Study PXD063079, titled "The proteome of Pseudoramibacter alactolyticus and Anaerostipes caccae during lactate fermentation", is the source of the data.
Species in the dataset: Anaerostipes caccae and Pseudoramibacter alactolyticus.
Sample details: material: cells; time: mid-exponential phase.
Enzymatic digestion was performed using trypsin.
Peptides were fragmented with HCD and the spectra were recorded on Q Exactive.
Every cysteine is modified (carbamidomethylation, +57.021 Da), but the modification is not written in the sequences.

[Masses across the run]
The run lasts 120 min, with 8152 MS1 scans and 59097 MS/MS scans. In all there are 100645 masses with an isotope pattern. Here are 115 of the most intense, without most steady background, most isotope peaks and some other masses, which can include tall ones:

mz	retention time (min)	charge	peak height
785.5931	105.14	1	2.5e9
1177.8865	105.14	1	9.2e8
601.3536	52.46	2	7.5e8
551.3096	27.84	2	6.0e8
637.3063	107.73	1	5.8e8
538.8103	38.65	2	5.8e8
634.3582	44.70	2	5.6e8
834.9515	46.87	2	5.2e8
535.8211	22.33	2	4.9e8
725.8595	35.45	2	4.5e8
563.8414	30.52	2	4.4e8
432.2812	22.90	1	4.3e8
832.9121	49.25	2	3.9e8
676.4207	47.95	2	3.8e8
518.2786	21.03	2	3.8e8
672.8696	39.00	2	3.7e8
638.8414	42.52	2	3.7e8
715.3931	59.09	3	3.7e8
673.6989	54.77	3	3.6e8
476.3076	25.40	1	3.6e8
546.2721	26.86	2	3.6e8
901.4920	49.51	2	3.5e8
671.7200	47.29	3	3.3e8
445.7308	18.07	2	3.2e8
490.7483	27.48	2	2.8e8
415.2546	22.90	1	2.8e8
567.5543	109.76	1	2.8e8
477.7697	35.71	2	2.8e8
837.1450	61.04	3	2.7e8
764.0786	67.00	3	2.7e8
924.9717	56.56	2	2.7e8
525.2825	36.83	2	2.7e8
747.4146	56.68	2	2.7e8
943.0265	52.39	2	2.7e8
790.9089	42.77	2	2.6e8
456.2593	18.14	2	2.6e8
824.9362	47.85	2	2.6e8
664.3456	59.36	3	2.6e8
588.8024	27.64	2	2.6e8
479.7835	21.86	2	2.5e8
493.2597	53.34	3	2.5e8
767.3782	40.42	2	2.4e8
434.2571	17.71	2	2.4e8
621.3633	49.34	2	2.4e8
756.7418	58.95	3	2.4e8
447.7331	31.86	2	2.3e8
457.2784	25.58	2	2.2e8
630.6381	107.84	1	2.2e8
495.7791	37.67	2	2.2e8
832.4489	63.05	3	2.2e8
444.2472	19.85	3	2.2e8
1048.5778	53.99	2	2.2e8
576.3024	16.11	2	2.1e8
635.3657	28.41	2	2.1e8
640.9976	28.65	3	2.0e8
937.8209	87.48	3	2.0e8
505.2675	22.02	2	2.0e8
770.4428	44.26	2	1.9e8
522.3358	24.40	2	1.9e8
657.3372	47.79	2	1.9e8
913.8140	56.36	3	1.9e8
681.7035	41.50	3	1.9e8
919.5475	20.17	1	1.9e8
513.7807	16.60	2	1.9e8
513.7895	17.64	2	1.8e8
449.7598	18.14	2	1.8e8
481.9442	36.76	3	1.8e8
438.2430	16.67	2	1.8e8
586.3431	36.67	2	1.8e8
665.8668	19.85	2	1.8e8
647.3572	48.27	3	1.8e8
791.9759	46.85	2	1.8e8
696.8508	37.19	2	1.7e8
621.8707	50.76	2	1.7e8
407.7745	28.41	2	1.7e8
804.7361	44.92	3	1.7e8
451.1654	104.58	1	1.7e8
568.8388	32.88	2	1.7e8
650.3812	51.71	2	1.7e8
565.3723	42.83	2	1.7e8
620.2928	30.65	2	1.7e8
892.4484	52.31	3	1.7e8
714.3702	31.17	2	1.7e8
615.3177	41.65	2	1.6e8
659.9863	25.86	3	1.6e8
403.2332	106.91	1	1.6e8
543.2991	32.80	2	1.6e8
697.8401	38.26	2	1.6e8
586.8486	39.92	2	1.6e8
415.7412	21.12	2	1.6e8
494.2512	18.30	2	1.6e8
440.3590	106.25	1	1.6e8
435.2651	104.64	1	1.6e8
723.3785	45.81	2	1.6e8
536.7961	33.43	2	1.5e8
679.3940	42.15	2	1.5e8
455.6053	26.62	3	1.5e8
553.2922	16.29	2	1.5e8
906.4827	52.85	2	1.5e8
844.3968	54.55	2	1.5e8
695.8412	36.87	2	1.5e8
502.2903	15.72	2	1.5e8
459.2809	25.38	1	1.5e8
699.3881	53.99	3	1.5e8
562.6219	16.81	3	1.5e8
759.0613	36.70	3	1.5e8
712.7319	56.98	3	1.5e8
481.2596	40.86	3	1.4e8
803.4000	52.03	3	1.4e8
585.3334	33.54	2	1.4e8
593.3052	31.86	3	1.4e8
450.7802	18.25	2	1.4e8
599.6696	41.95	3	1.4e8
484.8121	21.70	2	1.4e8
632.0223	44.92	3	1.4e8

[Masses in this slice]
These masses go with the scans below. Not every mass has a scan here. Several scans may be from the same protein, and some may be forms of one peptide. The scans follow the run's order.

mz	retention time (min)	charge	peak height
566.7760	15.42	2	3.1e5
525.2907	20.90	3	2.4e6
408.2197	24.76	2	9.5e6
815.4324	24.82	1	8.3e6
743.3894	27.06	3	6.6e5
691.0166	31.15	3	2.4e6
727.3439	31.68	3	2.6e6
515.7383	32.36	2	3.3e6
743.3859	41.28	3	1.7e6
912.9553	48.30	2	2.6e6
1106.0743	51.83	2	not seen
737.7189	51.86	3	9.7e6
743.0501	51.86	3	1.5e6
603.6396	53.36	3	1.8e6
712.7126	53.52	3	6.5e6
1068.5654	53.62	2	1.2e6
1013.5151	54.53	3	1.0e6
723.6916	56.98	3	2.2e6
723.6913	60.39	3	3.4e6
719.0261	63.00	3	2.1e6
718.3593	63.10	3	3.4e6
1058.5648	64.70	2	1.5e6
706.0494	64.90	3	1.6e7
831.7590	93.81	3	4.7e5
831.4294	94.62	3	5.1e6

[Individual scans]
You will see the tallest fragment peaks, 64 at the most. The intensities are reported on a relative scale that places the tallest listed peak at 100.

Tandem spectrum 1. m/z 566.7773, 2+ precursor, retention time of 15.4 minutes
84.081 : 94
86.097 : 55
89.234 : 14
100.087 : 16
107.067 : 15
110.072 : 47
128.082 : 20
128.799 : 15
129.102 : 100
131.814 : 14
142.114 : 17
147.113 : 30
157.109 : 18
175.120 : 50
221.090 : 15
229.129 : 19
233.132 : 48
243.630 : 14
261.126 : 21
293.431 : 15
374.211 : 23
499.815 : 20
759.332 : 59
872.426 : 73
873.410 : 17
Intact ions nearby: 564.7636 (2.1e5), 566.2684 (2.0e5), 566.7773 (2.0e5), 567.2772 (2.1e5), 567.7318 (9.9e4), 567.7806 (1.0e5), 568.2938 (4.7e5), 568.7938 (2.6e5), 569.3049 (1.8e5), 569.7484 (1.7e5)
Top candidate: M[+15.9949]ILGSDSHTR, probability 0.90
From: Aconitase domain protein (ANACAC_01202, B0MCB1, Anaerostipes caccae)
Assignments: 86.097 -> immonium L/I, 110.072 -> immonium H, 157.109 -> y1-H2O, 175.120 -> y1, 233.132 -> a2, 261.126 -> b2, 374.211 -> b3, 759.332 -> y7, 872.426 -> y8

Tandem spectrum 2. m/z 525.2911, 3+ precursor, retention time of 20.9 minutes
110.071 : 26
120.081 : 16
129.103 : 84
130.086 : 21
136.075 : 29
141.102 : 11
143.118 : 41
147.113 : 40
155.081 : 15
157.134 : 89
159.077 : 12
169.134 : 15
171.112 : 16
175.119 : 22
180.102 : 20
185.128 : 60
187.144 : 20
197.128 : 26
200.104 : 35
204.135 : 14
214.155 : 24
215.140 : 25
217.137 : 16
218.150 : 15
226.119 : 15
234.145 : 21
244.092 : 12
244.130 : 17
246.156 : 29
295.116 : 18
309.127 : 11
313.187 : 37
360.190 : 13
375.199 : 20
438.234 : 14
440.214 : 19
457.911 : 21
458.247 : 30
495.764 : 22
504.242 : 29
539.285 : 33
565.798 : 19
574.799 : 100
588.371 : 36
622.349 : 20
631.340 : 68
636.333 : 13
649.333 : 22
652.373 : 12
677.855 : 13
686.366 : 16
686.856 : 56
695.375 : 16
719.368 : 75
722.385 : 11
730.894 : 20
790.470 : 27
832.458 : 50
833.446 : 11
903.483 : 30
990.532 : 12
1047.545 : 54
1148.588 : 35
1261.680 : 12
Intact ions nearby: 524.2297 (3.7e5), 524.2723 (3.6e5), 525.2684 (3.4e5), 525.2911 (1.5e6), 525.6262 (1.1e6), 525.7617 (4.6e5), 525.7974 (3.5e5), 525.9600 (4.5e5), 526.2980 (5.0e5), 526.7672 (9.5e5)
Top candidate: LAQLTGSALSKEEAR, probability 0.99
From: Aconitase domain protein (ANACAC_01202, B0MCB1, Anaerostipes caccae)
Assignments: 157.134 -> a2, 159.077 -> internal TG, 175.119 -> y1, 185.128 -> b2, 187.144 -> internal LT-CO, 197.128 -> internal LT-H2O, 200.104 -> internal AQ, 215.140 -> internal LT, 246.156 -> y2, 313.187 -> b3, 360.190 -> y6²⁺, 375.199 -> y3, 495.764 -> y9²⁺, 504.242 -> y4, 565.798 -> y11-H2O²⁺, 574.799 -> y11²⁺, 631.340 -> y12²⁺, 686.366 -> y13-H2O²⁺, 686.856 -> y13-NH3²⁺, 695.375 -> y13²⁺, 719.368 -> y6, 722.385 -> y14-NH3²⁺, 730.894 -> y14²⁺, 832.458 -> y7, 903.483 -> y8, 990.532 -> y9, 1047.545 -> y10, 1148.588 -> y11, 1261.680 -> y12

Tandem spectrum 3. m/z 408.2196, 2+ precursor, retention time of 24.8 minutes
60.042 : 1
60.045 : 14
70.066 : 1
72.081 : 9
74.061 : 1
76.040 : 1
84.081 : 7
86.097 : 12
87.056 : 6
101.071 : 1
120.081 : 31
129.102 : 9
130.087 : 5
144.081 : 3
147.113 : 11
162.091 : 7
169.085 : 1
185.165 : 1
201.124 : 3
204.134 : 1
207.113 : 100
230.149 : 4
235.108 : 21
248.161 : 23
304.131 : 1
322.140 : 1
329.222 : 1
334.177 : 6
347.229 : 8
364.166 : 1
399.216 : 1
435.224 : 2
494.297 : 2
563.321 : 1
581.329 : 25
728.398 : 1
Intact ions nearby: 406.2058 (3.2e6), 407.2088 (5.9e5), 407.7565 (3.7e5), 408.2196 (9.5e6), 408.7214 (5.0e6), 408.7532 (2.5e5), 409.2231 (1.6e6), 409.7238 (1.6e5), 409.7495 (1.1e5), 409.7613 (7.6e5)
Top candidate: SFSFVTK, probability 0.99
From: Large ribosomal subunit protein uL11 (rplK, B0MHB0, Anaerostipes caccae)
Assignments: 60.045 -> a1, 72.081 -> immonium V, 74.061 -> immonium T, 84.081 -> immonium K-NH3, 120.081 -> immonium F, 129.102 -> y1-H2O, 130.087 -> y1-NH3, 147.113 -> y1, 201.124 -> internal VT, 207.113 -> a2, 230.149 -> y2-H2O, 235.108 -> b2, 248.161 -> y2, 304.131 -> b3-H2O, 322.140 -> b3, 329.222 -> y3-H2O, 334.177 -> internal SFV, 347.229 -> y3, 399.216 -> prec-H2O²⁺, 435.224 -> internal SFVT, 494.297 -> y4, 563.321 -> y5-H2O, 581.329 -> y5, 728.398 -> y6

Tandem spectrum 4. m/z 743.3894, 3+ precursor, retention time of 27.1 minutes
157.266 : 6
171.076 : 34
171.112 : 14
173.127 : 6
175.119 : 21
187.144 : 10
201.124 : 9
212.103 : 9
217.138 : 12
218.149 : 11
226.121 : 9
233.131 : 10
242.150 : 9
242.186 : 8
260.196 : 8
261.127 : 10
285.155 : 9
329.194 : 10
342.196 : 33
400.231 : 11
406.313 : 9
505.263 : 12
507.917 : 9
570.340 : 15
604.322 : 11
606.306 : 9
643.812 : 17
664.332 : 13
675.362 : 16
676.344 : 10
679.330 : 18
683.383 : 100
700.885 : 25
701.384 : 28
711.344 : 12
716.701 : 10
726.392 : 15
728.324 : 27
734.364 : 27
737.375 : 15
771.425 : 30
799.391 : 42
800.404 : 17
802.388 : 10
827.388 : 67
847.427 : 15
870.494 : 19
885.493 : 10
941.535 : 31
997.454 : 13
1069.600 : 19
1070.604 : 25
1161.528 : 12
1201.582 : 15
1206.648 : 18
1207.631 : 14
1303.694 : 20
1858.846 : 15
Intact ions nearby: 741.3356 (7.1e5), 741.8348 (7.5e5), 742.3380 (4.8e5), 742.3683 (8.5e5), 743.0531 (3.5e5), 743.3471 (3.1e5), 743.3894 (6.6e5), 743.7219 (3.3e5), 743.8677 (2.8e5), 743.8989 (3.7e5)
Top candidate: RYGGMYVPPHQAVIHQFAR picked at isotope +1, probability 0.99
From: Aconitase domain protein (ANACAC_01202, B0MCB1, Anaerostipes caccae)
Assignments: 175.119 -> y1, 643.812 -> b11²⁺, 679.330 -> b12²⁺, 700.885 -> y12²⁺, 701.384 -> y12²⁺ isotope, 728.324 -> b6, 737.375 -> prec-NH3³⁺, 771.425 -> y6, 799.391 -> a7, 827.388 -> b7, 870.494 -> y7, 941.535 -> y8, 1069.600 -> y9, 1070.604 -> y9 isotope, 1206.648 -> y10, 1303.694 -> y11

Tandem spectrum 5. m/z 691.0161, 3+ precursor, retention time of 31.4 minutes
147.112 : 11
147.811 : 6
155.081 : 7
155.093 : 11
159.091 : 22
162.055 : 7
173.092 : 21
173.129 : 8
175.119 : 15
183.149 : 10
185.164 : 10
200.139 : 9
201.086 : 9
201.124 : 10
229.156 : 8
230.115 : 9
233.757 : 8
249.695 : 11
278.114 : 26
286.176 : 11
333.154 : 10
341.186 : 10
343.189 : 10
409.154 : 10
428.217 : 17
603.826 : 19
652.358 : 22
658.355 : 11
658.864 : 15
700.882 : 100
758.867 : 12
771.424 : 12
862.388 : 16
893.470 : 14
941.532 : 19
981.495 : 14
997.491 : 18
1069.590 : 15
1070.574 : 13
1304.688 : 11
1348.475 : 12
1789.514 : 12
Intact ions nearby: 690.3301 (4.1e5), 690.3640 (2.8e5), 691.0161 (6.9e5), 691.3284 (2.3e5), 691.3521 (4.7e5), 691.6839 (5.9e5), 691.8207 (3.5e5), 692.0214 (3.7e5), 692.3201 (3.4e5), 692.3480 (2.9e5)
Top candidate: YGGMYVPPHQAVIHQFAR, probability 0.99
From: Aconitase domain protein (ANACAC_01202, B0MCB1, Anaerostipes caccae)
Assignments: 175.119 -> y1, 278.114 -> b3, 409.154 -> b4, 603.826 -> y10²⁺, 652.358 -> y11²⁺, 700.882 -> y12²⁺, 771.424 -> y6, 941.532 -> y8, 1069.590 -> y9

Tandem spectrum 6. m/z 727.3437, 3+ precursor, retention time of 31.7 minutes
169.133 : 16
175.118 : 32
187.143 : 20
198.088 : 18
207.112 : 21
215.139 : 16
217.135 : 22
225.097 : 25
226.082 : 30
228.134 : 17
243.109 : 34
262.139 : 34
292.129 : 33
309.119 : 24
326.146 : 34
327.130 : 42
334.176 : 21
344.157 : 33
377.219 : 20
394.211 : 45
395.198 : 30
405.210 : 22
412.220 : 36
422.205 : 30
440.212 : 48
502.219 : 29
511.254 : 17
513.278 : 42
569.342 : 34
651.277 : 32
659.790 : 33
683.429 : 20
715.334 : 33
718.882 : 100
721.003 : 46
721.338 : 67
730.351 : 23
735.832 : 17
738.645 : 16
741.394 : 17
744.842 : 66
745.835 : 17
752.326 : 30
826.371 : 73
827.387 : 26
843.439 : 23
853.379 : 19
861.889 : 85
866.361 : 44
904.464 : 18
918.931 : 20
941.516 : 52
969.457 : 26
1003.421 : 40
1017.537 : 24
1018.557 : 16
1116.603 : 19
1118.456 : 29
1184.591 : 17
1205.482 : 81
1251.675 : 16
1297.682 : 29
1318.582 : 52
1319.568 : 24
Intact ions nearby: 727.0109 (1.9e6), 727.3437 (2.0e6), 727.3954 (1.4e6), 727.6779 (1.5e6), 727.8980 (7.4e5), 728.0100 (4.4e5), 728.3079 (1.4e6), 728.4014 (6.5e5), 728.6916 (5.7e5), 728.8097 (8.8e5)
Top candidate: QNTIAYGILSDHNTSGNMDK picked at isotope +1, probability 0.99
From: Aconitase domain protein (ANACAC_01202, B0MCB1, Anaerostipes caccae)
Assignments: 187.143 -> internal TI-CO, 215.139 -> internal TI, 225.097 -> b2-H2O, 226.082 -> b2-NH3, 243.109 -> b2, 262.139 -> y2, 292.129 -> internal AYG, 326.146 -> y6²⁺, 327.130 -> b3-NH3, 334.176 -> internal YGI, 344.157 -> b3, 405.210 -> internal IAYG, 440.212 -> b4-NH3, 502.219 -> y9²⁺, 511.254 -> b5-NH3, 651.277 -> y6, 659.790 -> y12²⁺, 721.003 -> prec-H2O³⁺, 721.338 -> prec-NH3³⁺, 730.351 -> b7-H2O, 735.832 -> y14-H2O²⁺, 744.842 -> y14²⁺, 752.326 -> y7, 826.371 -> y15²⁺, 843.439 -> b8-H2O, 853.379 -> y16-NH3²⁺, 861.889 -> y16²⁺, 866.361 -> y8, 1003.421 -> y9, 1118.456 -> y10, 1205.482 -> y11, 1318.582 -> y12

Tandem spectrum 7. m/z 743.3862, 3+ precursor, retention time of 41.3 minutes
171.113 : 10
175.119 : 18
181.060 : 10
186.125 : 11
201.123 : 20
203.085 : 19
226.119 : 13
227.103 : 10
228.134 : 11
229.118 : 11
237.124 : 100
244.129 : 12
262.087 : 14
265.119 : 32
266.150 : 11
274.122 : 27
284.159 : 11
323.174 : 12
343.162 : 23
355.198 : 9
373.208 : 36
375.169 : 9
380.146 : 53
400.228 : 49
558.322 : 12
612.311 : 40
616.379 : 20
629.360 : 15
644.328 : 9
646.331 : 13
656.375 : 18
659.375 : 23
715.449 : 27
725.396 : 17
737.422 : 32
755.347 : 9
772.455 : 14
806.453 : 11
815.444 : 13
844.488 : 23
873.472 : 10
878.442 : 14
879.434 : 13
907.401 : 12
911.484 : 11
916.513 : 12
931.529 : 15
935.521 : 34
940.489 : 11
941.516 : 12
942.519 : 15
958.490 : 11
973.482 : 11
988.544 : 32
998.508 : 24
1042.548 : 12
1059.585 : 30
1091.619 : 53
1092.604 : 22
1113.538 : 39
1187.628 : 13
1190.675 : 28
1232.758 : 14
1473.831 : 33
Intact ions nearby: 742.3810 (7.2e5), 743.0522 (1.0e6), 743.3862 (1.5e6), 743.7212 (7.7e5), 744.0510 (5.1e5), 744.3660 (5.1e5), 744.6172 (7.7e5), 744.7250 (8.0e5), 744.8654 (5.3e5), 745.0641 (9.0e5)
Top candidate: TYDINM[+15.9949]PSVVGVYLTGKPEK picked at isotope +1, probability 0.98
From: Aconitase domain protein (ANACAC_01202, B0MCB1, Anaerostipes caccae)
Assignments: 237.124 -> a2, 265.119 -> b2, 266.150 -> internal PSV-H2O, 284.159 -> internal PSV, 343.162 -> internal DIN, 355.198 -> y3-H2O, 373.208 -> y3, 375.169 -> internal INM[+15.9949], 380.146 -> b3, 558.322 -> y5, 659.375 -> y6, 737.422 -> y14²⁺, 772.455 -> y7, 935.521 -> y8, 1091.619 -> y10, 1190.675 -> y11, 1473.831 -> y14

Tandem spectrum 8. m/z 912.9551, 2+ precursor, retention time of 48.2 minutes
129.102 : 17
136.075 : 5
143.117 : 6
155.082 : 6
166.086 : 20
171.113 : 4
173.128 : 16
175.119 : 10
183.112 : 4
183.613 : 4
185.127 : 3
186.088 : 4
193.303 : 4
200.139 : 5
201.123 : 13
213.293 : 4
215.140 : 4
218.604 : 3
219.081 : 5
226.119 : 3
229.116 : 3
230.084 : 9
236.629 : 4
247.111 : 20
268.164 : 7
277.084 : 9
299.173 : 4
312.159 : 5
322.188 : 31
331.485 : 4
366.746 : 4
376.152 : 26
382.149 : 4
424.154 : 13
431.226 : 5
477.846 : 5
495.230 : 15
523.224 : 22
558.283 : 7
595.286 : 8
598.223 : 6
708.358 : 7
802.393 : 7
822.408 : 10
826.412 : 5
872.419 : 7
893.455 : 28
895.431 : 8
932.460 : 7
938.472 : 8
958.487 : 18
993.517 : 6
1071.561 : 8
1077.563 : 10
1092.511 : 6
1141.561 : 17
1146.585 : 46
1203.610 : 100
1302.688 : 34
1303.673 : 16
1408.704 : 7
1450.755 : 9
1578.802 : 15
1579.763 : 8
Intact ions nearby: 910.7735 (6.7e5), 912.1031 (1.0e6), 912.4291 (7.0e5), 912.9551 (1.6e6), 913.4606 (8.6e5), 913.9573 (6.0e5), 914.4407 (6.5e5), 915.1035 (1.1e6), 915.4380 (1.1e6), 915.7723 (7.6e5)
Top candidate: VM[+15.9949]EFVGPGVANLSADFR, probability 0.99
From: Aconitase domain protein (ANACAC_01202, B0MCB1, Anaerostipes caccae)
Assignments: 143.117 -> internal VA-CO, 155.082 -> internal GP, 171.113 -> internal VA, 173.128 -> internal LS-CO, 175.119 -> y1, 183.112 -> b2-CH4SO, 186.088 -> internal AN, 201.123 -> internal LS, 247.111 -> b2, 277.084 -> internal M[+15.9949]E, 299.173 -> internal ANL, 322.188 -> y2, 376.152 -> b3, 424.154 -> internal M[+15.9949]EF, 495.230 -> a4, 523.224 -> b4, 595.286 -> y5, 708.358 -> y6, 822.408 -> y7, 893.455 -> y8, 932.460 -> b9, 1146.585 -> y11, 1203.610 -> y12, 1302.688 -> y13, 1578.802 -> y15

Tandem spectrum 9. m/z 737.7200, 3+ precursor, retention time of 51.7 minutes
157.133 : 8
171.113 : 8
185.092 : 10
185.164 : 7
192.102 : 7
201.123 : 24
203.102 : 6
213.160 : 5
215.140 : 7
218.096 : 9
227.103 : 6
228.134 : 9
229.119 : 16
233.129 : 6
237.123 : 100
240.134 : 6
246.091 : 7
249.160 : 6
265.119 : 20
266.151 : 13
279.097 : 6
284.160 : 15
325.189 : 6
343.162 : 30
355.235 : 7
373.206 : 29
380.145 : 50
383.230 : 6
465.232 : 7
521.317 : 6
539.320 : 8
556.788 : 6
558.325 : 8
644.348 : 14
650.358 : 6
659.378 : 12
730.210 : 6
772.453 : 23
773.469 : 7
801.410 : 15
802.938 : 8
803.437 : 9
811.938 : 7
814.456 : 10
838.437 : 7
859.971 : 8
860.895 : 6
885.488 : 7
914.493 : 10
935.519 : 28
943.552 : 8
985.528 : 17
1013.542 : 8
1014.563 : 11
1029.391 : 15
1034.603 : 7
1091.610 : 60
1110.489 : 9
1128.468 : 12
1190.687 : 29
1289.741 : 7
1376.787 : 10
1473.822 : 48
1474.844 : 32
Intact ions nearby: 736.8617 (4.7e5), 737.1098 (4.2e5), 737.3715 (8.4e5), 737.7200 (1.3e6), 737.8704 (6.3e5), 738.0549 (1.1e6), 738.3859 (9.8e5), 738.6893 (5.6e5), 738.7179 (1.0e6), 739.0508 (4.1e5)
Top candidate: TYDINMPSVVGVYLTGKPEK, probability 0.99
From: Aconitase domain protein (ANACAC_01202, B0MCB1, Anaerostipes caccae)
Assignments: 185.092 -> internal PS, 201.123 -> internal DI-CO, 215.140 -> internal LT, 218.096 -> internal NM-CO, 227.103 -> internal PE, 228.134 -> internal IN, 229.119 -> internal DI, 237.123 -> a2, 246.091 -> internal NM, 265.119 -> b2, 266.151 -> internal PSV-H2O, 279.097 -> internal YD, 284.160 -> internal PSV, 343.162 -> internal DIN, 355.235 -> internal VVGV, 373.206 -> y3, 380.145 -> b3, 383.230 -> internal PSVV, 539.320 -> internal PSVVGV, 558.325 -> y5, 659.378 -> y6, 772.453 -> y7, 802.938 -> y15²⁺, 803.437 -> y15²⁺ isotope, 859.971 -> y16²⁺, 935.519 -> y8, 1034.603 -> y9, 1091.610 -> y10, 1190.687 -> y11, 1289.741 -> y12, 1376.787 -> y13, 1473.822 -> y14
Probable second peptide in the scan: QM[+15.9949]FGAEGYEVVAINDLTNPK/3 at m/z 738.03, with 801.410 -> y7, 914.493 -> y8, 985.528 -> y9, 1128.468 -> b10

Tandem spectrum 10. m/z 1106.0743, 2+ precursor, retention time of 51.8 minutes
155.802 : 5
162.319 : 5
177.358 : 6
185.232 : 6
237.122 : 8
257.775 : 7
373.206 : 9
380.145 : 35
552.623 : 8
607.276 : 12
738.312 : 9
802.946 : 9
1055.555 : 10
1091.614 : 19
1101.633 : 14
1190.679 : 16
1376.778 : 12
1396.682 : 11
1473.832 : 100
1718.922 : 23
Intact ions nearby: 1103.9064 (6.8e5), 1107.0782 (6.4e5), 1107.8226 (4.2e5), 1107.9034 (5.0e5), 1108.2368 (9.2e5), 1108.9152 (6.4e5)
Same neutral mass as scan 9, at another charge and at about the same time. Shared peaks include scan 9's b3, y3, y10, y11, y13, y14 and y15²⁺.
Top candidate: TYDINMPSVVGVYLTGKPEK, probability 0.90
From: Aconitase domain protein (ANACAC_01202, B0MCB1, Anaerostipes caccae)
Assignments: 237.122 -> a2, 373.206 -> y3, 380.145 -> b3, 607.276 -> b5, 738.312 -> b6, 802.946 -> y15²⁺, 1055.555 -> y19²⁺, 1091.614 -> y10, 1190.679 -> y11, 1376.778 -> y13, 1473.832 -> y14, 1718.922 -> y16

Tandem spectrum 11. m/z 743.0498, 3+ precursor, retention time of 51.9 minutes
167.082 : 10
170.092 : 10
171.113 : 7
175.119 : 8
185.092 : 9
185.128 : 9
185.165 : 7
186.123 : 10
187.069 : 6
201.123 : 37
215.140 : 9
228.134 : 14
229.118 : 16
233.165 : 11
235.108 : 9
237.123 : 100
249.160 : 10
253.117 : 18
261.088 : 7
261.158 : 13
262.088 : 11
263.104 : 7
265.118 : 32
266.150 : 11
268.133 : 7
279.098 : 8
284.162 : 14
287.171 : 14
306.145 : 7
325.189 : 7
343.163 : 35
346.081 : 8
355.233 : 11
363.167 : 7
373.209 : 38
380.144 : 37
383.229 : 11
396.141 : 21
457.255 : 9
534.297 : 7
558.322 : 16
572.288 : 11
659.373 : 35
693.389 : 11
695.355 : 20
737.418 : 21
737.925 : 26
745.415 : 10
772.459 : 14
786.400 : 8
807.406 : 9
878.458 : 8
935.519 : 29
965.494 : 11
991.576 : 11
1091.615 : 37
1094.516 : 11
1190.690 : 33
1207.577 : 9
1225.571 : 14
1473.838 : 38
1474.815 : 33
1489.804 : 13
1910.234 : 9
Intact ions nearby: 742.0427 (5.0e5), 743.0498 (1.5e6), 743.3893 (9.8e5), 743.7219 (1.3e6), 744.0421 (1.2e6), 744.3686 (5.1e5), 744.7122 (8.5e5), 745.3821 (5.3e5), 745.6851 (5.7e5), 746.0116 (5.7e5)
Relative to scan 9, the neutral mass is about 15.99 Da heavier. The peaks in common include that scan's y3, y5, y6, y7, y8, y10, y11 and y14.
Top candidate: TYDINM[+15.9949]PSVVGVYLTGKPEK, probability 0.99
From: Aconitase domain protein (ANACAC_01202, B0MCB1, Anaerostipes caccae)
Assignments: 167.082 -> internal PS-H2O, 185.092 -> internal PS, 186.123 -> internal GK, 201.123 -> internal DI-CO, 215.140 -> internal LT, 228.134 -> internal IN, 229.118 -> internal DI, 237.123 -> a2, 262.088 -> internal NM[+15.9949], 265.118 -> b2, 266.150 -> internal PSV-H2O, 279.098 -> internal YD, 284.162 -> internal PSV, 287.171 -> internal TGK, 343.163 -> internal DIN, 355.233 -> internal VVGV, 373.209 -> y3, 380.144 -> b3, 383.229 -> internal PSVV, 558.322 -> y5, 659.373 -> y6, 737.418 -> y14²⁺, 737.925 -> y14²⁺ isotope, 772.459 -> y7, 935.519 -> y8, 1091.615 -> y10, 1190.690 -> y11, 1473.838 -> y14

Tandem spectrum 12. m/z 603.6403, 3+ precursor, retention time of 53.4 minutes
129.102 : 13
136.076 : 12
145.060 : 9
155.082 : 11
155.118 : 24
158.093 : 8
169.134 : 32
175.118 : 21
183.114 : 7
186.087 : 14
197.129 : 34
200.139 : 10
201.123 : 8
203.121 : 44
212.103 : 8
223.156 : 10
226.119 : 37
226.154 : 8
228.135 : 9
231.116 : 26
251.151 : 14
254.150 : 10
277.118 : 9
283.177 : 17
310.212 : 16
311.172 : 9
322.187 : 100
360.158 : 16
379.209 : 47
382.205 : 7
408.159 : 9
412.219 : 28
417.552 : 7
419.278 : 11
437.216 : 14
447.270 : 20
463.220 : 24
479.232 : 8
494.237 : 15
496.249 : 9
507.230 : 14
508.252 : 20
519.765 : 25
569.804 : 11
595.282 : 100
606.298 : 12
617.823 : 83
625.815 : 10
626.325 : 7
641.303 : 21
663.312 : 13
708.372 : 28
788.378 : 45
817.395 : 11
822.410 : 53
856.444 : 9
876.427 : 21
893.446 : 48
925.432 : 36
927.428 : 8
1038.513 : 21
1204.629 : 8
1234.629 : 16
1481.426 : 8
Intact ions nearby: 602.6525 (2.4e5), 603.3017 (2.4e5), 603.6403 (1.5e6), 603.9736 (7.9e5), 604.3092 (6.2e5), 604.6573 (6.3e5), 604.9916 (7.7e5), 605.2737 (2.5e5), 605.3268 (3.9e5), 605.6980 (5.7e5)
Relative to scan 8, the neutral mass is about 16.00 Da lighter. Recurring here: scan 8's y1, y2, y5, y6, y7 and y8. Shifted by that mass: scan 8's b2 to 231.116, b3 to 360.158, b4 to 507.230.
Top candidate: VMEFVGPGVANLSADFR, probability 0.99
From: Aconitase domain protein (ANACAC_01202, B0MCB1, Anaerostipes caccae)
Assignments: 155.082 -> internal GP, 158.093 -> y1-NH3, 175.118 -> y1, 183.114 -> internal LS-H2O, 186.087 -> internal AN, 200.139 -> internal NL-CO, 201.123 -> internal LS, 203.121 -> a2, 212.103 -> internal GPG, 228.135 -> internal NL, 231.116 -> b2, 254.150 -> internal VGP, 277.118 -> internal EF, 311.172 -> internal VGPG, 322.187 -> y2, 360.158 -> b3, 408.159 -> internal MEF, 437.216 -> y3, 479.232 -> a4, 507.230 -> b4, 508.252 -> y4, 595.282 -> y5, 606.298 -> b5, 663.312 -> b6, 708.372 -> y6, 817.395 -> b8, 822.410 -> y7, 876.427 -> y8-NH3, 893.446 -> y8

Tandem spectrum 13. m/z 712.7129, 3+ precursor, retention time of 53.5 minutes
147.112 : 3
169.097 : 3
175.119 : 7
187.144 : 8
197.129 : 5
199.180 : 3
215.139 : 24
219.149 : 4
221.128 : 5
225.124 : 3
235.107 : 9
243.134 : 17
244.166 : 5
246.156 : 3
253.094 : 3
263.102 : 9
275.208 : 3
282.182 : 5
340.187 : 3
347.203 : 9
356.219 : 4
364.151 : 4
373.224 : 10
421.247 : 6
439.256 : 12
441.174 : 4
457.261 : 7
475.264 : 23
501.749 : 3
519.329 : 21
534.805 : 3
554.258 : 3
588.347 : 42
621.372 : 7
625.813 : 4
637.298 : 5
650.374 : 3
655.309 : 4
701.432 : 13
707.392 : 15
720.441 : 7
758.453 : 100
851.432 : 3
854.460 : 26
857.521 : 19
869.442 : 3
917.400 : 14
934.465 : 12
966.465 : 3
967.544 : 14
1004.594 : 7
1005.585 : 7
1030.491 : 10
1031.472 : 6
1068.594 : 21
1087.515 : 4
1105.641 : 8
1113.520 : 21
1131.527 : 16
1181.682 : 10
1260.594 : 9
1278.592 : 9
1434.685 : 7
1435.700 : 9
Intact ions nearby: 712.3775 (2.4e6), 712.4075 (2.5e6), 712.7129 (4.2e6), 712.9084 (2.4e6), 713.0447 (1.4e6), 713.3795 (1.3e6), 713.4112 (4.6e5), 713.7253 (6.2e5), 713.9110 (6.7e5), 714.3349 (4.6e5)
Top candidate: FDTLTSHDITFVGIIQTAR picked at isotope +1, probability 0.99
From: Aconitase domain protein (ANACAC_01202, B0MCB1, Anaerostipes caccae)
Assignments: 175.119 -> y1, 187.144 -> internal TL-CO, 197.129 -> internal TL-H2O, 215.139 -> internal TL, 235.107 -> a2, 246.156 -> y2, 253.094 -> internal HD, 263.102 -> b2, 347.203 -> y3, 364.151 -> b3, 441.174 -> internal TSHD, 475.264 -> y4, 588.347 -> y5, 701.432 -> y6, 758.453 -> y7, 857.521 -> y8, 917.400 -> b8, 1004.594 -> y9, 1030.491 -> b9, 1105.641 -> y10, 1113.520 -> b10-H2O, 1131.527 -> b10, 1260.594 -> b11-H2O, 1278.592 -> b11, 1434.685 -> b13, 1435.700 -> b13 isotope

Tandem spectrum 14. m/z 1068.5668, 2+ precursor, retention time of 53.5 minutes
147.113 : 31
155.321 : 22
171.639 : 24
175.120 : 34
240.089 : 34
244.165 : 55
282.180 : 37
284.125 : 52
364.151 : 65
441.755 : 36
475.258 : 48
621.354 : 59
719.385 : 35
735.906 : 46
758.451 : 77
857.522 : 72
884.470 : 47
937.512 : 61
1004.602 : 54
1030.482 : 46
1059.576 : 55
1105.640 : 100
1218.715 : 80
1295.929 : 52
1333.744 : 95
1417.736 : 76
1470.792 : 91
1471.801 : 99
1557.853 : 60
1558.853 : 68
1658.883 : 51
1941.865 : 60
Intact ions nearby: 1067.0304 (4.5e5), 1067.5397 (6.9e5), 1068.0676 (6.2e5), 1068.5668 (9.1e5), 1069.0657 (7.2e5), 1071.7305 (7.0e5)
Top candidate: FDTLTSHDITFVGIIQTAR picked at isotope +1, probability 0.99
From: Aconitase domain protein (ANACAC_01202, B0MCB1, Anaerostipes caccae)
Assignments: 175.120 -> y1, 364.151 -> b3, 475.258 -> y4, 735.906 -> y13²⁺, 758.451 -> y7, 857.522 -> y8, 1004.602 -> y9, 1030.482 -> b9, 1105.640 -> y10, 1218.715 -> y11, 1333.744 -> y12, 1470.792 -> y13, 1471.801 -> y13 isotope, 1557.853 -> y14, 1558.853 -> y14 isotope, 1658.883 -> y15

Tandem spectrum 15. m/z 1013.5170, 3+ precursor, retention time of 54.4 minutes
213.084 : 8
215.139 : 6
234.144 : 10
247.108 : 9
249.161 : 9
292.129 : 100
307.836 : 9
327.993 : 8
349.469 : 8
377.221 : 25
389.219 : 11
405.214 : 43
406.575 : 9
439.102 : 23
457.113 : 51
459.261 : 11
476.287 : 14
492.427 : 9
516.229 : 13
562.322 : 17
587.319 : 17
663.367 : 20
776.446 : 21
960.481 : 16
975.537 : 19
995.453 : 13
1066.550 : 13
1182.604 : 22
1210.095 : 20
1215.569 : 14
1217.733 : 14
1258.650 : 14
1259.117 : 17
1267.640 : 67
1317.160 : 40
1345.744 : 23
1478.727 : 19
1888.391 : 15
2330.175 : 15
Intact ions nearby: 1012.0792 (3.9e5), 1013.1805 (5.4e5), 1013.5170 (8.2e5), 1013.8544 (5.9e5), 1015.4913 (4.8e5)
Top candidate: GAYLVN[+0.9840]GTELVDEDNTEKLAQLTGSALSK picked at isotope +1, probability 0.90
From: Aconitase domain protein (ANACAC_01202, B0MCB1, Anaerostipes caccae)
Assignments: 215.139 -> internal LT, 234.144 -> y2, 292.129 -> b3, 377.221 -> a4, 405.214 -> b4, 562.322 -> y6, 663.367 -> y7, 776.446 -> y8, 960.481 -> y18²⁺, 975.537 -> y10, 1066.550 -> y20²⁺, 1210.095 -> y23²⁺, 1215.569 -> b12-H2O, 1259.117 -> y24-NH3²⁺, 1267.640 -> y24²⁺, 1317.160 -> y25²⁺, 1345.744 -> y13

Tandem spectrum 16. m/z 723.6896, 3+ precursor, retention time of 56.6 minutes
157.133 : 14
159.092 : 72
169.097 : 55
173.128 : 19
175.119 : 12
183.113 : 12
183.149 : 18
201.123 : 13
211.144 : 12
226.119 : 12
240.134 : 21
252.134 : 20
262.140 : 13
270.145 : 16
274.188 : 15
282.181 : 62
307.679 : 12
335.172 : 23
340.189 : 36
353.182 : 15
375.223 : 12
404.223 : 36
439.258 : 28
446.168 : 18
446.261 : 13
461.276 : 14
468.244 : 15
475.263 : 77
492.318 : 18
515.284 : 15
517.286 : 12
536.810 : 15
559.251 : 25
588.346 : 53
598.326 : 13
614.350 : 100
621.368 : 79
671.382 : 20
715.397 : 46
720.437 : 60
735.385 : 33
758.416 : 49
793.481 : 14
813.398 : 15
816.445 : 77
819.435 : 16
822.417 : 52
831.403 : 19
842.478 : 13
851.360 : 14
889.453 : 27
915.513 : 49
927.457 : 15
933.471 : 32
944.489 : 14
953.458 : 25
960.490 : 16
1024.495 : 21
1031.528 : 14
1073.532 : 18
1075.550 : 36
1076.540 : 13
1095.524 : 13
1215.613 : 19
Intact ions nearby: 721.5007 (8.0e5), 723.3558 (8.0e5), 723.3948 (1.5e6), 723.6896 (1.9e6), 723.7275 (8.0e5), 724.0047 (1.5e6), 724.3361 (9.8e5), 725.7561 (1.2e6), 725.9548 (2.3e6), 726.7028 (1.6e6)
Top candidate: MKDLNAASIEAAMSM[+15.9949]IAGTAR picked at isotope +1, probability 0.99
From: Large ribosomal subunit protein uL11 (rplK, B0MHB0, Anaerostipes caccae)
Assignments: 175.119 -> y1, 404.223 -> y4, 475.263 -> y5, 588.346 -> y6, 671.382 -> y7-CH4SO, 735.385 -> y7, 758.416 -> y8-CH4SO, 813.398 -> b8-H2O, 822.417 -> y8, 831.403 -> b8, 889.453 -> y9-CH4SO, 927.457 -> b9-NH3, 944.489 -> b9, 953.458 -> y9, 960.490 -> y10-CH4SO, 1024.495 -> y10, 1031.528 -> y11-CH4SO, 1073.532 -> b10, 1095.524 -> y11, 1215.613 -> b12

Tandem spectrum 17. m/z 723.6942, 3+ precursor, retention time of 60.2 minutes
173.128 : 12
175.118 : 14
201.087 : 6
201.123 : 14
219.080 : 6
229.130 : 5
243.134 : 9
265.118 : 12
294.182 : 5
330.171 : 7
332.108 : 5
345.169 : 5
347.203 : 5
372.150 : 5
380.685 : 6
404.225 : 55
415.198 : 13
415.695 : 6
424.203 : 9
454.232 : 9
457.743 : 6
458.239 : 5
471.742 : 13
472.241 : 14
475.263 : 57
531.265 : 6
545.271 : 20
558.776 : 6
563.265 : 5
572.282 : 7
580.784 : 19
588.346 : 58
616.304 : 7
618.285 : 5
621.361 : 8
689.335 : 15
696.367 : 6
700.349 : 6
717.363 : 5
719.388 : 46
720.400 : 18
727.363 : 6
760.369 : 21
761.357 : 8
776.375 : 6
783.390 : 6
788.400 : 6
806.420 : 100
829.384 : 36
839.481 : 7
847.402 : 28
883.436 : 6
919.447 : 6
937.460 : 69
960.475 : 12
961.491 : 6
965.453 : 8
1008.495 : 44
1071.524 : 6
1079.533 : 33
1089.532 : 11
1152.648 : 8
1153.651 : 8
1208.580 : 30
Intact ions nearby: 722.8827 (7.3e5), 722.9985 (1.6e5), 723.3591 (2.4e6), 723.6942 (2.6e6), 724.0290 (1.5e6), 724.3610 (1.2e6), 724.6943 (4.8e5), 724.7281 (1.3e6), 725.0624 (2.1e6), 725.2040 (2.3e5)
Top candidate: M[+15.9949]KDLNAASIEAAMSMIAGTAR picked at isotope +1, probability 0.99
From: Large ribosomal subunit protein uL11 (rplK, B0MHB0, Anaerostipes caccae)
Assignments: 173.128 -> internal SI-CO, 175.118 -> y1, 201.087 -> internal EA, 201.123 -> internal SI, 219.080 -> internal MS, 229.130 -> y2-NH3, 243.134 -> internal IE, 345.169 -> b6²⁺, 347.203 -> y3, 380.685 -> b7²⁺, 404.225 -> y4, 415.198 -> b8-H2O²⁺, 415.695 -> b8-NH3²⁺, 424.203 -> b8²⁺, 458.239 -> y5-NH3, 471.742 -> b9-H2O²⁺, 472.241 -> b9-H2O²⁺ isotope, 475.263 -> y5, 531.265 -> y11-H2O²⁺, 545.271 -> b10²⁺, 580.784 -> b11²⁺, 588.346 -> y6, 616.304 -> b12²⁺, 618.285 -> b5, 689.335 -> b6, 696.367 -> b7-CH4SO, 717.363 -> prec-H2O³⁺, 719.388 -> y7, 760.369 -> b7, 788.400 -> y8-H2O, 806.420 -> y8, 829.384 -> b8-H2O, 847.402 -> b8, 919.447 -> y9-H2O, 937.460 -> y9, 960.475 -> b9, 1008.495 -> y10, 1071.524 -> b10-H2O, 1079.533 -> y11, 1089.532 -> b10, 1208.580 -> y12

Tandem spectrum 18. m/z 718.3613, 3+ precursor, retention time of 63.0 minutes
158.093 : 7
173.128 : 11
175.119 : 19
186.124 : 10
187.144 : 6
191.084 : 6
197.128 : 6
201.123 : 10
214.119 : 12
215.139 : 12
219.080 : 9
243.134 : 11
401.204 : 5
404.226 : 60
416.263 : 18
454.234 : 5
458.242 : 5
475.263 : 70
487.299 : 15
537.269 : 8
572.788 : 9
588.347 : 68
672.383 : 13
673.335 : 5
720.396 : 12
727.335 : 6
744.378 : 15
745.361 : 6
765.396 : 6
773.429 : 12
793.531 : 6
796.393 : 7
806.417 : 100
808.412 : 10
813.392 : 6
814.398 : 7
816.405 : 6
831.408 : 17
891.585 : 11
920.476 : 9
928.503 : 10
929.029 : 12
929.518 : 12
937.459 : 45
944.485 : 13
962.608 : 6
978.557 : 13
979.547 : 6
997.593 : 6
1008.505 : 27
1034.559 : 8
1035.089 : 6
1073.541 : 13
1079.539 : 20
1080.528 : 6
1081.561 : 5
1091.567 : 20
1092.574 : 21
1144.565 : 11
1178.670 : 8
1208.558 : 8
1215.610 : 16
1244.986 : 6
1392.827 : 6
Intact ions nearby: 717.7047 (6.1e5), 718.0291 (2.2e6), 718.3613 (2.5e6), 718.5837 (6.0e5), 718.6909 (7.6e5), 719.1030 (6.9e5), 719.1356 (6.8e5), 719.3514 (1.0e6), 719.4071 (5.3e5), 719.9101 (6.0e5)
Top candidate: MKDLNAASIEAAMSMIAGTAR picked at isotope +1, probability 0.99
From: Large ribosomal subunit protein uL11 (rplK, B0MHB0, Anaerostipes caccae)
Assignments: 158.093 -> y1-NH3, 173.128 -> internal SI-CO, 175.119 -> y1, 191.084 -> internal MS-CO, 201.123 -> internal SI, 215.139 -> internal IE-CO, 219.080 -> internal MS, 243.134 -> internal IE, 401.204 -> internal ASIE, 404.226 -> y4, 458.242 -> y5-NH3, 475.263 -> y5, 537.269 -> b10²⁺, 572.788 -> b11²⁺, 588.347 -> y6, 673.335 -> b6, 727.335 -> b7-NH3, 744.378 -> b7, 806.417 -> y8, 813.392 -> b8-H2O, 814.398 -> b8-H2O isotope, 831.408 -> b8, 937.459 -> y9, 944.485 -> b9, 1008.505 -> y10, 1073.541 -> b10, 1079.539 -> y11, 1144.565 -> b11, 1208.558 -> y12, 1215.610 -> b12

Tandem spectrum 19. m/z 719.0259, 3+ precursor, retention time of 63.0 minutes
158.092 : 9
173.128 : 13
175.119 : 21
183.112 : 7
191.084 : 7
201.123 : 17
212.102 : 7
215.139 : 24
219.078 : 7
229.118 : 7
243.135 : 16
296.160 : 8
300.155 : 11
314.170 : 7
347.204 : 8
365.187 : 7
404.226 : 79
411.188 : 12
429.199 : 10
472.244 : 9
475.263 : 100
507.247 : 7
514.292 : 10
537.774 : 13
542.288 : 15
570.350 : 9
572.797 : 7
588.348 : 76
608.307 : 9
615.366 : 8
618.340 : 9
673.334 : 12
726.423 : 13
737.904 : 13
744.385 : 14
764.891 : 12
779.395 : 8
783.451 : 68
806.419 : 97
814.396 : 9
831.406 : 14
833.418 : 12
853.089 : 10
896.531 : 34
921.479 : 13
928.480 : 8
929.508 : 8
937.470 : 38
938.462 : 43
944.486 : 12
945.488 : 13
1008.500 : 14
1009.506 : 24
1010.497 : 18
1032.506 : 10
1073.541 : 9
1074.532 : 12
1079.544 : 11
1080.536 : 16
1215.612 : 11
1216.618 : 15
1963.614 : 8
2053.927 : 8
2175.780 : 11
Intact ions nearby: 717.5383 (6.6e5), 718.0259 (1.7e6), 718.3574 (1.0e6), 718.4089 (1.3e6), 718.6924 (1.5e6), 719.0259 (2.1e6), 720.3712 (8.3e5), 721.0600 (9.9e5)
Top candidate: MKDLNAASIEAAMSMIAGTAR picked at isotope +3, probability 0.99
From: Large ribosomal subunit protein uL11 (rplK, B0MHB0, Anaerostipes caccae)
Assignments: 158.092 -> y1-NH3, 173.128 -> internal SI-CO, 175.119 -> y1, 183.112 -> internal SI-H2O, 191.084 -> internal MS-CO, 201.123 -> internal SI, 215.139 -> internal IE-CO, 219.078 -> internal MS, 229.118 -> internal DL, 243.135 -> internal IE, 296.160 -> internal IEA-H2O, 314.170 -> internal IEA, 347.204 -> y3, 404.226 -> y4, 475.263 -> y5, 572.797 -> b11²⁺, 588.348 -> y6, 608.307 -> b12²⁺, 673.334 -> b6, 744.385 -> b7, 806.419 -> y8, 831.406 -> b8, 937.470 -> y9, 938.462 -> y19-NH3²⁺, 944.486 -> b9, 945.488 -> b9 isotope, 1008.500 -> y10, 1009.506 -> y10 isotope, 1073.541 -> b10, 1079.544 -> y11, 1215.612 -> b12, 1216.618 -> b12 isotope

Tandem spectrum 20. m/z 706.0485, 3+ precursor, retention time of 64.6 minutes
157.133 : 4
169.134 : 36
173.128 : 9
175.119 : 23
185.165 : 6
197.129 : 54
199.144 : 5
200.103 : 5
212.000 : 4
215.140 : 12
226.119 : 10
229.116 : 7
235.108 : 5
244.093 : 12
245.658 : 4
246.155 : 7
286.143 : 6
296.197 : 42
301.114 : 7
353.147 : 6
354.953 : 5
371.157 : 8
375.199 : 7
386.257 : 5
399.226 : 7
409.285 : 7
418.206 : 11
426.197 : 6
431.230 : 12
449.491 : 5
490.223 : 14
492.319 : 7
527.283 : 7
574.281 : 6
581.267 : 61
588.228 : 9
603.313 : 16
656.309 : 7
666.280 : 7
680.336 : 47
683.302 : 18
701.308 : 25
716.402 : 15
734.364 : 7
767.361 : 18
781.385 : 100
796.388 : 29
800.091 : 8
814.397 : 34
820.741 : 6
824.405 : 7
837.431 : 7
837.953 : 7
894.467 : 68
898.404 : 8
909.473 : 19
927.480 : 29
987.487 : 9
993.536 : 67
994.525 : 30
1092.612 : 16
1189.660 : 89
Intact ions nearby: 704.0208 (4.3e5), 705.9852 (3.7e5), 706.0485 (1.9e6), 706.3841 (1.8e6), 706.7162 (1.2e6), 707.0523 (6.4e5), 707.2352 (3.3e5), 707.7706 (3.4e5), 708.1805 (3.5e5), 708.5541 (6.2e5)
Top candidate: TADQGDLLIPVVITVYQDR, probability 0.99
From: Large ribosomal subunit protein uL11 (rplK, B0MHB0, Anaerostipes caccae)
Assignments: 169.134 -> internal PV-CO, 175.119 -> y1, 197.129 -> internal PV, 199.144 -> internal VV, 215.140 -> internal IT, 229.116 -> internal DL, 244.093 -> internal DQ, 296.197 -> internal PVV, 301.114 -> internal DQG, 399.226 -> internal GDLL, 409.285 -> internal IPVV, 418.206 -> y3, 581.267 -> y4, 588.228 -> b6, 680.336 -> y5, 683.302 -> b7-H2O, 701.308 -> b7, 781.385 -> y6, 796.388 -> b8-H2O, 814.397 -> b8, 894.467 -> y7, 909.473 -> b9-H2O, 927.480 -> b9, 993.536 -> y8, 1092.612 -> y9, 1189.660 -> y10

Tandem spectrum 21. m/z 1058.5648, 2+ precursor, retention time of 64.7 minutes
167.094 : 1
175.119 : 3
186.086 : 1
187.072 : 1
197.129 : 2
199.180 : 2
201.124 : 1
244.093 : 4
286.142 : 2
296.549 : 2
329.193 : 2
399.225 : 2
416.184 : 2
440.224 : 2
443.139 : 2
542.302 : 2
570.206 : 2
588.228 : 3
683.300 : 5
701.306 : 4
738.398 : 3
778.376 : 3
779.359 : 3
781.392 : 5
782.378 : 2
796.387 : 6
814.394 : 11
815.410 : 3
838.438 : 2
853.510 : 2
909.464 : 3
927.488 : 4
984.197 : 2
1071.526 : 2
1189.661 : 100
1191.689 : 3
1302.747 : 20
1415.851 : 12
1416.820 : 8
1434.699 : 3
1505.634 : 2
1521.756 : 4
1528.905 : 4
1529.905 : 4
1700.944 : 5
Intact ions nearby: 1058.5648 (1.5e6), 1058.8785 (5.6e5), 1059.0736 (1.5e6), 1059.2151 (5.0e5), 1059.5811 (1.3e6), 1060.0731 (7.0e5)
The same neutral mass as scan 20, at another charge and at about the same time. Shared peaks include that scan's b6, b7, b8, b9, y1, y6 and y10.
Top candidate: TADQGDLLIPVVITVYQDR, probability 0.90
From: Large ribosomal subunit protein uL11 (rplK, B0MHB0, Anaerostipes caccae)
Assignments: 175.119 -> y1, 186.086 -> internal QG, 187.072 -> internal AD, 197.129 -> internal PV, 201.124 -> internal TV, 244.093 -> internal DQ, 286.142 -> internal GDL, 399.225 -> internal GDLL, 416.184 -> b4, 570.206 -> b6-H2O, 588.228 -> b6, 683.300 -> b7-H2O, 701.306 -> b7, 781.392 -> y6, 796.387 -> b8-H2O, 814.394 -> b8, 909.464 -> b9-H2O, 927.488 -> b9, 1189.661 -> y10, 1302.747 -> y11, 1415.851 -> y12, 1528.905 -> y13, 1529.905 -> y13 isotope, 1700.944 -> y15

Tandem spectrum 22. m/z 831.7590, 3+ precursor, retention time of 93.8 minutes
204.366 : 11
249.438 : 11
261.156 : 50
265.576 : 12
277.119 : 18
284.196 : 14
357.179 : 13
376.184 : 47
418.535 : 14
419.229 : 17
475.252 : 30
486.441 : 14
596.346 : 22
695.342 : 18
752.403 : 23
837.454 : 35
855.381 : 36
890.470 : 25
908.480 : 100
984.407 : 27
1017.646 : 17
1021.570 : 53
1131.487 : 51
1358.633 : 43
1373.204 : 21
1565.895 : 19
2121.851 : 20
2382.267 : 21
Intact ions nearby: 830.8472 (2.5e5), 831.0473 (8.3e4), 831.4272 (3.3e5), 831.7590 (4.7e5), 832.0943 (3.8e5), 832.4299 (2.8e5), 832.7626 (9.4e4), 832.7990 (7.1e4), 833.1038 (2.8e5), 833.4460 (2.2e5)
Top candidate: GVGPQDVALAIIGAVFECGYVN[+0.9840]NK picked at isotope +1, probability 0.70; else something else, probability 0.30
From: Aconitase domain protein (ANACAC_01202, B0MCB1, Anaerostipes caccae), if the peptide is right
Assignments: 261.156 -> y2, 277.119 -> internal FE, 284.196 -> internal VAL, 376.184 -> y3, 475.252 -> y4, 695.342 -> y6, 837.454 -> b9, 855.381 -> y7, 890.470 -> b10-H2O, 908.480 -> b10, 984.407 -> y8, 1021.570 -> b11, 1131.487 -> y9

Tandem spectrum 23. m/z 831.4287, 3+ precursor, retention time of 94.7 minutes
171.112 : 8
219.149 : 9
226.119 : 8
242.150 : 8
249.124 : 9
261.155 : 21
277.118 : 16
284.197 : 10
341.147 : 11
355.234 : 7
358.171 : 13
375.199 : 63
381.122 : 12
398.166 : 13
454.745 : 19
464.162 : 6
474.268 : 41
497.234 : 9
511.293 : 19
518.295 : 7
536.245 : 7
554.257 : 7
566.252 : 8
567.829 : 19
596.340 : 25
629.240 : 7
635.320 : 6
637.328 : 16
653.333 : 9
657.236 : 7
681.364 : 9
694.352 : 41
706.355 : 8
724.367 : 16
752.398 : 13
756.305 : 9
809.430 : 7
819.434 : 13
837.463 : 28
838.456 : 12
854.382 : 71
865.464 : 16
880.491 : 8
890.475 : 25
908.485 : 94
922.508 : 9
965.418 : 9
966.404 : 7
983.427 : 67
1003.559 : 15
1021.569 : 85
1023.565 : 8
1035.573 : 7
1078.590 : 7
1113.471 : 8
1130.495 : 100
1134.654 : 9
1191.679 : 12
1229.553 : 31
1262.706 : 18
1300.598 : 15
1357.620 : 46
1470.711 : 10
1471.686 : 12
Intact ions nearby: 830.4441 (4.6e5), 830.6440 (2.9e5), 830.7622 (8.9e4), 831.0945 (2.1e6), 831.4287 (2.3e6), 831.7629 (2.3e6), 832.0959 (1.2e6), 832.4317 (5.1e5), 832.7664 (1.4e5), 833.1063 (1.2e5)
Top candidate: GVGPQDVALAIIGAVFECGYVNNK picked at isotope +1, probability 0.99
From: Aconitase domain protein (ANACAC_01202, B0MCB1, Anaerostipes caccae)
Assignments: 171.112 -> internal VA, 226.119 -> internal PQ, 242.150 -> internal IGA, 249.124 -> internal FE-CO, 261.155 -> y2, 277.118 -> internal FE, 284.197 -> internal VAL, 341.147 -> internal PQD, 355.234 -> internal VALA, 358.171 -> y3-NH3, 375.199 -> y3, 381.122 -> internal CGY, 398.166 -> internal GPQD, 474.268 -> y4, 536.245 -> b6-H2O, 554.257 -> b6, 635.320 -> b7-H2O, 637.328 -> y5, 653.333 -> b7, 694.352 -> y6, 706.355 -> b8-H2O, 724.367 -> b8, 819.434 -> b9-H2O, 854.382 -> y7, 880.491 -> a10, 890.475 -> b10-H2O, 908.485 -> b10, 965.418 -> y8-H2O, 966.404 -> y8-NH3, 983.427 -> y8, 1003.559 -> b11-H2O, 1021.569 -> b11, 1113.471 -> y9-NH3, 1130.495 -> y9, 1134.654 -> b12, 1191.679 -> b13, 1229.553 -> y10, 1262.706 -> b14, 1300.598 -> y11, 1357.620 -> y12, 1470.711 -> y13

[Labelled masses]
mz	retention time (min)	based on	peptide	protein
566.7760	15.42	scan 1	M[+15.9949]ILGSDSHTR	Aconitase domain protein (B0MCB1)
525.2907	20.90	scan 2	LAQLTGSALSKEEAR	Aconitase domain protein (B0MCB1)
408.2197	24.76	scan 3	SFSFVTK	rplK
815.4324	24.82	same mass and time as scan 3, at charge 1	SFSFVTK	rplK
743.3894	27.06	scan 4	RYGGMYVPPHQAVIHQFAR picked at isotope +1	Aconitase domain protein (B0MCB1)
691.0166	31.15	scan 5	YGGMYVPPHQAVIHQFAR	Aconitase domain protein (B0MCB1)
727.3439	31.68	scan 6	QNTIAYGILSDHNTSGNMDK picked at isotope +1	Aconitase domain protein (B0MCB1)
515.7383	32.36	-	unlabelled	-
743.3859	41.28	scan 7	TYDINM[+15.9949]PSVVGVYLTGKPEK picked at isotope +1	Aconitase domain protein (B0MCB1)
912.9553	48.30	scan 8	VM[+15.9949]EFVGPGVANLSADFR	Aconitase domain protein (B0MCB1)
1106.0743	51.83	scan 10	TYDINMPSVVGVYLTGKPEK	Aconitase domain protein (B0MCB1)
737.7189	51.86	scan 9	TYDINMPSVVGVYLTGKPEK	Aconitase domain protein (B0MCB1)
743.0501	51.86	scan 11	TYDINM[+15.9949]PSVVGVYLTGKPEK	Aconitase domain protein (B0MCB1)
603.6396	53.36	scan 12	VMEFVGPGVANLSADFR	Aconitase domain protein (B0MCB1)
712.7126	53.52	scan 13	FDTLTSHDITFVGIIQTAR picked at isotope +1	Aconitase domain protein (B0MCB1)
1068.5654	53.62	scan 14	FDTLTSHDITFVGIIQTAR picked at isotope +1	Aconitase domain protein (B0MCB1)
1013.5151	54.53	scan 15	GAYLVN[+0.9840]GTELVDEDNTEKLAQLTGSALSK picked at isotope +1	Aconitase domain protein (B0MCB1)
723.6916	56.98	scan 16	MKDLNAASIEAAMSM[+15.9949]IAGTAR picked at isotope +1	rplK
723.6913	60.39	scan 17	M[+15.9949]KDLNAASIEAAMSMIAGTAR picked at isotope +1	rplK
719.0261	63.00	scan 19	MKDLNAASIEAAMSMIAGTAR picked at isotope +3	rplK
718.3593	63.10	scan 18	MKDLNAASIEAAMSMIAGTAR picked at isotope +1	rplK
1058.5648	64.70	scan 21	TADQGDLLIPVVITVYQDR	rplK
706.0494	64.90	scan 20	TADQGDLLIPVVITVYQDR	rplK
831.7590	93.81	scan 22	GVGPQDVALAIIGAVFECGYVN[+0.9840]NK picked at isotope +1 (uncertain)	Aconitase domain protein (B0MCB1), if the peptide is right
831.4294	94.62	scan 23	GVGPQDVALAIIGAVFECGYVNNK picked at isotope +1	Aconitase domain protein (B0MCB1)

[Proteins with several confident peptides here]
- Scans 1, 2, 4, 5, 6, 7, 8, 9, 10, 11, 12, 13, 14, 15 and 23: 10 peptides of Aconitase domain protein (ANACAC_01202, B0MCB1, Anaerostipes caccae). These scans cover residues 8-60, 65-83, 124-142, 151-160 and 184-244 of its 762 residues. Scan 22 may belong here too.
- Scans 3, 16, 17, 18, 19, 20 and 21: 3 peptides of Large ribosomal subunit protein uL11 (rplK, B0MHB0, Anaerostipes caccae). These scans cover residues 46-71 and 113-133 of its 141 residues.